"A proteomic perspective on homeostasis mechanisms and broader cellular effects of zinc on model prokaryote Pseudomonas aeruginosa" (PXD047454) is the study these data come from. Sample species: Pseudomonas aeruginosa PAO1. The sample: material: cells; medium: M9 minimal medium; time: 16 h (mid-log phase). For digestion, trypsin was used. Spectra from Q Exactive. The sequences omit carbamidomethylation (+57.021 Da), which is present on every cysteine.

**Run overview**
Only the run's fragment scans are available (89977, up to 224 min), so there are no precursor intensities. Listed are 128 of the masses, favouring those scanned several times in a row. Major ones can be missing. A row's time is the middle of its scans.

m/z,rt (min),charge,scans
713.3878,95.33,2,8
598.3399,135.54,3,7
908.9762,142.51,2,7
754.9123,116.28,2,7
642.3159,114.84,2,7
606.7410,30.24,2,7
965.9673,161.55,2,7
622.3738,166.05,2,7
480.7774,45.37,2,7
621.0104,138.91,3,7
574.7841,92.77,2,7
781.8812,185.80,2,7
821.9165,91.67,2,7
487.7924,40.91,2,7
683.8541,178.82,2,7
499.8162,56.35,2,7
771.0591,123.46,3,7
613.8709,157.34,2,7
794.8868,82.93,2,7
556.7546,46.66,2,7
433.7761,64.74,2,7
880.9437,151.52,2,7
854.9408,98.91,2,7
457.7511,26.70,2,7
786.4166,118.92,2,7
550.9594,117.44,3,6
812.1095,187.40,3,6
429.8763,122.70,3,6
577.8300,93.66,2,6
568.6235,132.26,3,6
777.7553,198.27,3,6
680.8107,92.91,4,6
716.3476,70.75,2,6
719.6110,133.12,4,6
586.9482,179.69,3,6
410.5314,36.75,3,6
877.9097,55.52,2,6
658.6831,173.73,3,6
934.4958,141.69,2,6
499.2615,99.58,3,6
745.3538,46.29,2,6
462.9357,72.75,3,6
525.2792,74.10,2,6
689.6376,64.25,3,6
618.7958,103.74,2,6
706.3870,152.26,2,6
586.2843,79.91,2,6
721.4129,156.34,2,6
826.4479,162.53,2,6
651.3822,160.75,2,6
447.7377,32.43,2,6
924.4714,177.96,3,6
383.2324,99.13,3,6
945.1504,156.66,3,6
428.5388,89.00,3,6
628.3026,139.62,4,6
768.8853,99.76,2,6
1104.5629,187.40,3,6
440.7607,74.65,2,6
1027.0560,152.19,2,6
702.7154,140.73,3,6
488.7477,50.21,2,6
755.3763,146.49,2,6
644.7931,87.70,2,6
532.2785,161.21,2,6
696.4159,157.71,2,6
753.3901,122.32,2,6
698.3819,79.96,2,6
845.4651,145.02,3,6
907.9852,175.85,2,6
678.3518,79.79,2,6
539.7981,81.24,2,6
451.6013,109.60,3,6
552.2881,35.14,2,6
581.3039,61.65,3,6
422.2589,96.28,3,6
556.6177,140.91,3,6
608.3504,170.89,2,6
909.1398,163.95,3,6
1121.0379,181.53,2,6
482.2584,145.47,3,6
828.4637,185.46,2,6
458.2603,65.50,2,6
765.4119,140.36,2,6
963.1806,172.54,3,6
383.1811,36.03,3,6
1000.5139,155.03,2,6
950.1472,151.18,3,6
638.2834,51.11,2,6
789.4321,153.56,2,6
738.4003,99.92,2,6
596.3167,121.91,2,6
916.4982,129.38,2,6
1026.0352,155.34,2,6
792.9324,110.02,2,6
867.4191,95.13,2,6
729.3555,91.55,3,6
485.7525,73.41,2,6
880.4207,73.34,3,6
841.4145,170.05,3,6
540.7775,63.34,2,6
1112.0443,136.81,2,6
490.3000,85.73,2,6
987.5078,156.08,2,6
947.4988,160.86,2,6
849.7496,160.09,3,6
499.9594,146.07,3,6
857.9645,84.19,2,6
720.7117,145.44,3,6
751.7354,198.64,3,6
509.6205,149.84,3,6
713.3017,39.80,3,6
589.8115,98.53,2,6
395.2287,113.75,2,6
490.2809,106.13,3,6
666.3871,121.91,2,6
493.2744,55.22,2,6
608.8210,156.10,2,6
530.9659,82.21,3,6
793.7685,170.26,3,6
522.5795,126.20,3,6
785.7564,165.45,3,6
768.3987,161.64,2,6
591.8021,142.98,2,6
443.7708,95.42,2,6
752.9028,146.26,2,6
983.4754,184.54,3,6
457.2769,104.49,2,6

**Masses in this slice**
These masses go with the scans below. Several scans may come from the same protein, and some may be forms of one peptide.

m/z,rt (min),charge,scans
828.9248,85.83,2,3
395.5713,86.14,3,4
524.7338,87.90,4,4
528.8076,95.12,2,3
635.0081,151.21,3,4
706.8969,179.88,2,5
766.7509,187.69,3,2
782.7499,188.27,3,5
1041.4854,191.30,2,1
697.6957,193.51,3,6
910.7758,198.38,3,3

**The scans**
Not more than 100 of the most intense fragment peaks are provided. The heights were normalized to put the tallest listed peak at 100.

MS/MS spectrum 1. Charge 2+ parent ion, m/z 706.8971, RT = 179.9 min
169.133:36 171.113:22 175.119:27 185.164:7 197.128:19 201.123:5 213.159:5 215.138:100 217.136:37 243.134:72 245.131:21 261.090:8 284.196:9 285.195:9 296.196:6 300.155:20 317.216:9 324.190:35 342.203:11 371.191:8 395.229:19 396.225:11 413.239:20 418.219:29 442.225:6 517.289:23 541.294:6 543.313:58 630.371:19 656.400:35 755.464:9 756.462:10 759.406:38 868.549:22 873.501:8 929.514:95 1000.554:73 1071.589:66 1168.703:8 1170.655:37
Best hit: EIVAAGLELVGWR
Confidence: confident
Explained peaks: 215.138 a2; 929.514 y8; 1000.554 y9; 243.134 b2; 1071.589 y10; 759.406 y6; 1170.655 y11; 324.190 b3-H2O; 418.219 y3; 175.119 y1; 517.289 y4; 171.113 int VA; 300.155 int GLE; 413.239 b4; 395.229 b4-H2O; 630.371 y5; 342.203 b3; 284.196 int IVA; 371.191 int AGLE; 185.164 int IV-CO; 541.294 b6; 213.159 int IV

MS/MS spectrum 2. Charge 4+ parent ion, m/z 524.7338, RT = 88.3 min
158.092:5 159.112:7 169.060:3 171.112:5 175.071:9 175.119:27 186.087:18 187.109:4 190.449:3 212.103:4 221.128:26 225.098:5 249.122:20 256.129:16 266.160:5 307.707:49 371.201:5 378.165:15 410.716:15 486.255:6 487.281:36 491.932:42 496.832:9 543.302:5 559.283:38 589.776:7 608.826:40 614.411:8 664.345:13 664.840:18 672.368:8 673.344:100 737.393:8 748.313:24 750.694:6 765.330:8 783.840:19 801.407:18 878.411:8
Best hit: SSVANAADSDHYICSFSHK
Confidence: fairly confident
Explained peaks: 748.313 y12 2+; 783.840 y13 2+; 256.129 b3-H2O; 175.071 b2; 765.330 y6; 878.411 y7; 589.776 y9 2+; 371.201 y3; 266.160 y2-H2O

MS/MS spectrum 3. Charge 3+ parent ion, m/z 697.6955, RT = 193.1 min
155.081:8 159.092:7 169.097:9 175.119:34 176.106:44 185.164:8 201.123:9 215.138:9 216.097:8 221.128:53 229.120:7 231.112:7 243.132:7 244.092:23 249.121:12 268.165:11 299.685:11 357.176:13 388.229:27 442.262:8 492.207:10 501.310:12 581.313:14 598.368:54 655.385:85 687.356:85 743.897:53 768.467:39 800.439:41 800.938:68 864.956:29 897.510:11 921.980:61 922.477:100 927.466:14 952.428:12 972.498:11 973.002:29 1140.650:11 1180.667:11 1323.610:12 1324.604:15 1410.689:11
Best hit: FTNELIPDLEELGPLVNR plus a sodium ion in place of a proton (+21.982 Da), site not determined
Confidence: fairly confident
Explained peaks: 922.477 y16 2+ M+1; 655.385 y6; 687.356 y12 2+; 800.938 y14 2+ M+1; 921.980 y16 2+; 598.368 y5; 221.128 a2; 743.897 y13 2+; 800.439 y14 2+; 768.467 y7; 175.119 y1; 864.956 y15 2+; 388.229 y3; 244.092 int NE; 1324.604 b11 M+1; 581.313 y10 2+; 357.176 int NEL; 1323.610 b11; 501.310 y4; 249.121 b2; 972.498 y17 2+; 897.510 y8; 299.685 y5 2+; 268.165 int LGP; 492.207 b4; 215.138 int EL-CO; 216.097 int TN; 155.081 int GP; 231.112 b2-H2O; 243.132 int EL

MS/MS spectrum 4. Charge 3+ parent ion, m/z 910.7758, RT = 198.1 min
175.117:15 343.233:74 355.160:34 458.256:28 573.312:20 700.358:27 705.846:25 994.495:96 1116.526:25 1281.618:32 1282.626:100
Best hit: EAFSVDLPEQYAVGMVFFNQDPVK
Confidence: fairly confident
Explained peaks: 994.495 y8; 343.233 y3; 355.160 int PEQ; 1281.618 y11; 458.256 y4; 700.358 y6; 1116.526 b10

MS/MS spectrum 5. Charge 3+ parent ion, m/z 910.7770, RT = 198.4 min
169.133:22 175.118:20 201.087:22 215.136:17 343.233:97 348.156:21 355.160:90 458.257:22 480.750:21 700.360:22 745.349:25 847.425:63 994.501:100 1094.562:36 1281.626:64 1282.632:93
Same precursor as scan 4 and at about the same time. Recurring here: that scan's y3, y4, y6, y8 and y11.
Best hit: EAFSVDLPEQYAVGMVFFNQDPVK
Confidence: fairly confident
Explained peaks: 994.501 y8; 343.233 y3; 1282.632 y11 M+1; 355.160 int PEQ; 1281.626 y11; 847.425 y7; 458.257 y4; 700.360 y6; 201.087 b2; 348.156 b3

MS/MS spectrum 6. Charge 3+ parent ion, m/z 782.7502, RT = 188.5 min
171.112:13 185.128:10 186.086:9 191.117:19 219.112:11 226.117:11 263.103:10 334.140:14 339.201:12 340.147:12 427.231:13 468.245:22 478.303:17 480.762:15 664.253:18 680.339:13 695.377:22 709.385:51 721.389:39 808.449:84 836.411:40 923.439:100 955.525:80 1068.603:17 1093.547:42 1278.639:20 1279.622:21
Best hit: LPQIEQVFIGGAGLSDQDFAIK
Confidence: fairly confident
Explained peaks: 923.439 y8; 808.449 b7; 955.525 b8; 709.385 b6; 1093.547 y10; 836.411 y7; 721.389 y6; 468.245 int PQIE; 1278.639 y13; 191.117 int FA-CO; 478.303 y4; 1068.603 b9; 334.140 int DFA; 171.112 int IG; 339.201 b3; 226.117 int PQ; 219.112 int FA; 263.103 int DF; 185.128 int AI; 186.086 int GGA

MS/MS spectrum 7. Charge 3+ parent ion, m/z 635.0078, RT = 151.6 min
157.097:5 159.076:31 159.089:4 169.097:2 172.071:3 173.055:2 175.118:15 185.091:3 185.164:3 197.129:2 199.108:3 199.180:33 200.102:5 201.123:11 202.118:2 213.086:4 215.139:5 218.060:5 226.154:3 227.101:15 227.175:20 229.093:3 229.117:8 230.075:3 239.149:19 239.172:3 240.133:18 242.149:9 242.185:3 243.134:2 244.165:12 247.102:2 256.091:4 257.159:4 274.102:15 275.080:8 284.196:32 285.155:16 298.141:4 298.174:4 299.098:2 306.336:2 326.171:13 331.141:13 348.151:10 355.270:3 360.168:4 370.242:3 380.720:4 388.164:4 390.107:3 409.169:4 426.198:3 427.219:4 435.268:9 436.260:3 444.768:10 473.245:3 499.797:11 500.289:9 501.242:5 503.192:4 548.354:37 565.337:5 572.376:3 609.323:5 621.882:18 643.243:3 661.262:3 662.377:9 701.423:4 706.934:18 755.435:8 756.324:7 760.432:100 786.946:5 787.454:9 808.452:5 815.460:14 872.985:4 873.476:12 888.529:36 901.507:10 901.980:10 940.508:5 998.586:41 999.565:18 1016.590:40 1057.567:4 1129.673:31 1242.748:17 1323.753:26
Best hit: TGDGCGLLIQKPDLFLR
Confidence: confident
Explained peaks: 760.432 y6; 998.586 y8-H2O; 1016.590 y8; 548.354 y4; 888.529 y7; 1129.673 y9; 159.076 b2; 999.565 y8-NH3; 621.882 y10 2+; 706.934 y12 2+; 1242.748 y10; 175.118 y1; 274.102 b3; 815.460 y14 2+; 326.171 int PDL; 331.141 int CGL; 499.797 y8-H2O 2+; 201.123 int DL-CO; 444.768 y7 2+; 500.289 y8-NH3 2+; 435.268 y3; 242.149 int IQ; 229.117 int DL; 275.080 int GCG; 756.324 b8-H2O; 565.337 y9 2+; 218.060 int GC; 786.946 y13 2+; 257.159 int QK; 380.720 y6 2+; 872.985 y15 2+; 213.086 int PD; 256.091 b3-H2O; 388.164 int GCGL; 643.243 b7-H2O; 661.262 b7; 226.154 int KP; 230.075 int GDG; 185.091 int PD-CO; 370.242 int IQK; 436.260 y7-NH3 2+; 390.107 int GDGC; 173.055 int GD
Apparently also in the isolation window: LLGVQAPEVPSLESLKPK (3+, m/z 635.71): 227.175 b2; 244.165 y2; 284.196 b3; 572.376 y5; 701.423 y6; 808.452 b8; 1323.753 y12

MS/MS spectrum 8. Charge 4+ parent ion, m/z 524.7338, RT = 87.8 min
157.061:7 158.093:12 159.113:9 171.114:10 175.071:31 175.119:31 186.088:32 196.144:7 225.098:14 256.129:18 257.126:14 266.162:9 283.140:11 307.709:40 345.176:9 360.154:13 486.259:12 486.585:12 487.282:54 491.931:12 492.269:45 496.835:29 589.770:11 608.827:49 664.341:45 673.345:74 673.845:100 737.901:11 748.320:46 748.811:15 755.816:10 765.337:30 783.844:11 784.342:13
Same precursor as scan 2. Recurring here: that scan's b2, y6, y9 2+, y12 2+ and y13 2+.
Best hit: SSVANAADSDHYICSFSHK
Confidence: fairly confident
Explained peaks: 748.320 y12 2+; 175.071 b2; 765.337 y6; 256.129 b3-H2O; 784.342 y13 2+ M+1; 589.770 y9 2+; 783.844 y13 2+; 345.176 b4; 266.162 y2-H2O; 157.061 b2-H2O

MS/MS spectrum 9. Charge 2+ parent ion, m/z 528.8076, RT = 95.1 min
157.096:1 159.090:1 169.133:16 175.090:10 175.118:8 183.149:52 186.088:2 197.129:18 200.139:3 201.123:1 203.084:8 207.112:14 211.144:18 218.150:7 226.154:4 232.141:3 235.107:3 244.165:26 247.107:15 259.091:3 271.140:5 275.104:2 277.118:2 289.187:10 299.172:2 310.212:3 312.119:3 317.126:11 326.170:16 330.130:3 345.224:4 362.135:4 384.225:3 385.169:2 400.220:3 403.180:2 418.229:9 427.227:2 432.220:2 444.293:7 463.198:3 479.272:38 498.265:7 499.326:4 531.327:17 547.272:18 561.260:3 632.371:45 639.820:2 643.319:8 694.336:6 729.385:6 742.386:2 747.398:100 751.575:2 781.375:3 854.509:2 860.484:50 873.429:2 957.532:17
Best hit: VPIDTSVLGR
Confidence: confident
Explained peaks: 747.398 y7; 183.149 int PI-CO; 860.484 y8; 632.371 y6; 479.272 y9 2+; 197.129 b2; 211.144 int PI; 531.327 y5; 957.532 y9; 326.170 int PID; 169.133 a2; 175.118 y1; 444.293 y4; 729.385 y7-H2O; 345.224 y3; 232.141 y2; 310.212 b3; 403.180 int DTSV

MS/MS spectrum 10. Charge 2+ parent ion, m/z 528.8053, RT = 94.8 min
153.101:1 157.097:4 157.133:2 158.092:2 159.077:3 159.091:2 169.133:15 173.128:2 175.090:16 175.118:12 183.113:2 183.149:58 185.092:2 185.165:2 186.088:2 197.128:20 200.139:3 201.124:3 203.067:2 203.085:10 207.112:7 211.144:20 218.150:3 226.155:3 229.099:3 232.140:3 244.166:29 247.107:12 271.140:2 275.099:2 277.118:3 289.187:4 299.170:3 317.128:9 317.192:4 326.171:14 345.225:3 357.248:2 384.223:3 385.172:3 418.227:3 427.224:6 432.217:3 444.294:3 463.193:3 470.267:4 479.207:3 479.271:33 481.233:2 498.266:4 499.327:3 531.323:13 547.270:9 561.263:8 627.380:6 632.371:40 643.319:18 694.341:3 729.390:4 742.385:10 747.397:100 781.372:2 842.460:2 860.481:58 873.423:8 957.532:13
Same precursor as scan 9 and at about the same time. Recurring here: that scan's y3, y4, y5, y6, y7, y8, y9 and y9 2+.
Best hit: VPIDTSVLGR
Confidence: confident
Explained peaks: 747.397 y7; 183.149 int PI-CO; 860.481 y8; 632.371 y6; 479.271 y9 2+; 197.128 b2; 211.144 int PI; 169.133 a2; 326.171 int PID; 957.532 y9; 531.323 y5; 175.118 y1; 470.267 y9-H2O 2+; 729.390 y7-H2O; 444.294 y4; 345.225 y3; 232.140 y2; 158.092 y1-NH3

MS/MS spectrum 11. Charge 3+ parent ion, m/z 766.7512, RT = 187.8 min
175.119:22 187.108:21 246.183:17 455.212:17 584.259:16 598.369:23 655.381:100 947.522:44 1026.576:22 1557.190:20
Best hit: TKFTNELIPDLEELGPLVNR
Confidence: fairly confident
Explained peaks: 947.522 b8; 598.369 y5; 175.119 y1; 455.212 int PDLE; 584.259 int PDLEE

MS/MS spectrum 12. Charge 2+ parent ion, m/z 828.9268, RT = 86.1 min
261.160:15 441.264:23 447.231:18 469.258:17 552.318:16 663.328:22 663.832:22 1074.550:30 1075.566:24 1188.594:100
Best hit: FLAHNGEINTITGNR
Confidence: fairly confident
Explained peaks: 1188.594 y11; 1074.550 y10; 441.264 a4; 663.832 y12 2+ M+1; 663.328 y12 2+; 447.231 y4; 469.258 b4; 261.160 b2

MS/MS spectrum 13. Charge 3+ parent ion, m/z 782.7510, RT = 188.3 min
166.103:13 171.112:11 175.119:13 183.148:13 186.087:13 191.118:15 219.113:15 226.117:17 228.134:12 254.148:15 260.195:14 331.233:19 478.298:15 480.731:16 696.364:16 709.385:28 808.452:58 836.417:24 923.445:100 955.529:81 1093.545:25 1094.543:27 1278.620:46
Same precursor as scan 6 and at about the same time. Shared peaks include that scan's b6, b7, b8, y4, y7, y8, y10 and y13.
Best hit: LPQIEQVFIGGAGLSDQDFAIK
Confidence: fairly confident
Explained peaks: 923.445 y8; 955.529 b8; 808.452 b7; 1278.620 y13; 709.385 b6; 1094.543 y10 M+1; 1093.545 y10; 836.417 y7; 331.233 y3; 226.117 int PQ; 696.364 y14 2+; 219.113 int FA; 478.298 y4; 191.118 int FA-CO; 260.195 y2; 183.148 a2; 186.087 int GGA; 228.134 int QV; 171.112 int IG

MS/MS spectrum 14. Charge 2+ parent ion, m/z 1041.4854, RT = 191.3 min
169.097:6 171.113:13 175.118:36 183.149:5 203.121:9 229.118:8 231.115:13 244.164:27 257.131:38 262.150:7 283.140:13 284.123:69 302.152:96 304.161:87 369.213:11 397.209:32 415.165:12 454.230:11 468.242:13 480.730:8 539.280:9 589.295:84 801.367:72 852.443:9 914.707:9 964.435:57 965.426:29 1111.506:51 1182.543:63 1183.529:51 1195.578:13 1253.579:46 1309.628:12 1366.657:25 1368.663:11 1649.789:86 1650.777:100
Best hit: GLMMPADLAAFYPDLGDER
Confidence: confident
Explained peaks: 302.152 b3; 304.161 y2; 1649.789 y15; 589.295 y5; 801.367 y7; 284.123 int PAD; 1182.543 y10; 964.435 y8; 1111.506 y9; 1253.579 y11; 175.118 y1; 397.209 int PADL; 1366.657 y12; 468.242 int PADLA; 171.113 b2; 415.165 int MPAD; 539.280 int PADLAA; 229.118 int DL; 169.097 int PA

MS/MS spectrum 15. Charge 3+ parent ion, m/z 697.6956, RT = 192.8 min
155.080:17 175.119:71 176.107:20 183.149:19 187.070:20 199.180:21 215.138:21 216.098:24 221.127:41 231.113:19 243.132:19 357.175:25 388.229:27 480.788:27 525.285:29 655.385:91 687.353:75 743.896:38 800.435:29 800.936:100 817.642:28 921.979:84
Best hit: FTNELIPDLEELGPLVNR and a sodium ion in place of a proton (+21.982 Da), position not fixed by the fragments
Confidence: tentative
Explained peaks: 655.385 y6; 921.979 y16 2+; 687.353 y12 2+; 175.119 y1; 221.127 a2; 743.896 y13 2+; 800.435 y14 2+; 388.229 y3; 357.175 int NEL; 216.098 int TN; 215.138 int EL-CO; 243.132 int EL; 231.113 b2-H2O; 155.080 int GP

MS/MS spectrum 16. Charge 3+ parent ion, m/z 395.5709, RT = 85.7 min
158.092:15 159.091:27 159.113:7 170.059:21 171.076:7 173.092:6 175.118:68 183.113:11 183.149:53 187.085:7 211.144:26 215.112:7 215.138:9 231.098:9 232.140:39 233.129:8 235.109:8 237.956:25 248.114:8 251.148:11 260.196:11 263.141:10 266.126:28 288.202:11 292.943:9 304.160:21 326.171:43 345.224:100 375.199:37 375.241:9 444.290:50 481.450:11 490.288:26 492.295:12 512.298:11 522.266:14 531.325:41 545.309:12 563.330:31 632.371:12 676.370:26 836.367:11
Relative to scan 9, this peptide measures about 128.09 Da heavier. The peaks in common include that scan's y1, y2, y3, y4, y5 and y6.
Best hit: KVPIDTSVLGR
Confidence: confident
Explained peaks: 345.224 y3; 175.118 y1; 444.290 y4; 326.171 int PID; 531.325 y5; 232.140 y2; 211.144 b2-NH3; 158.092 y1-NH3; 632.371 y6; 215.112 y2-NH3

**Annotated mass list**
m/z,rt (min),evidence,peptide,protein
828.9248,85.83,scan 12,FLAHNGEINTITGNR,gltB
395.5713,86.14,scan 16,KVPIDTSVLGR,gltB
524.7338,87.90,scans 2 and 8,SSVANAADSDHYICSFSHK,gltB
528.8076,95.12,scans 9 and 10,VPIDTSVLGR,gltB
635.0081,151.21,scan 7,TGDGCGLLIQKPDLFLR,gltB
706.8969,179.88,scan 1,EIVAAGLELVGWR,gltB
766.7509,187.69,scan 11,TKFTNELIPDLEELGPLVNR,gltB
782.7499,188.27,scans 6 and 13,LPQIEQVFIGGAGLSDQDFAIK,gltB
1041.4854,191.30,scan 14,GLMMPADLAAFYPDLGDER,gltB
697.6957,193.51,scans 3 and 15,"FTNELIPDLEELGPLVNR and a sodium ion in place of a proton (+21.982 Da), position not fixed by the fragments",gltB
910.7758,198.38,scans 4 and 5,EAFSVDLPEQYAVGMVFFNQDPVK,gltB

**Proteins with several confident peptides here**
- Scans 1, 2, 3, 4, 5, 6, 7, 8, 9, 10, 11, 12, 13, 14 and 16: 11 peptides of Glutamate synthase [NADPH] large chain (gltB, Q9HUD5). These scans cover residues 54-70, 75-98, 109-132, 138-159, 167-185, 191-209, 237-251 and 259-278 of its 1481 residues. Scan 15 may belong here too.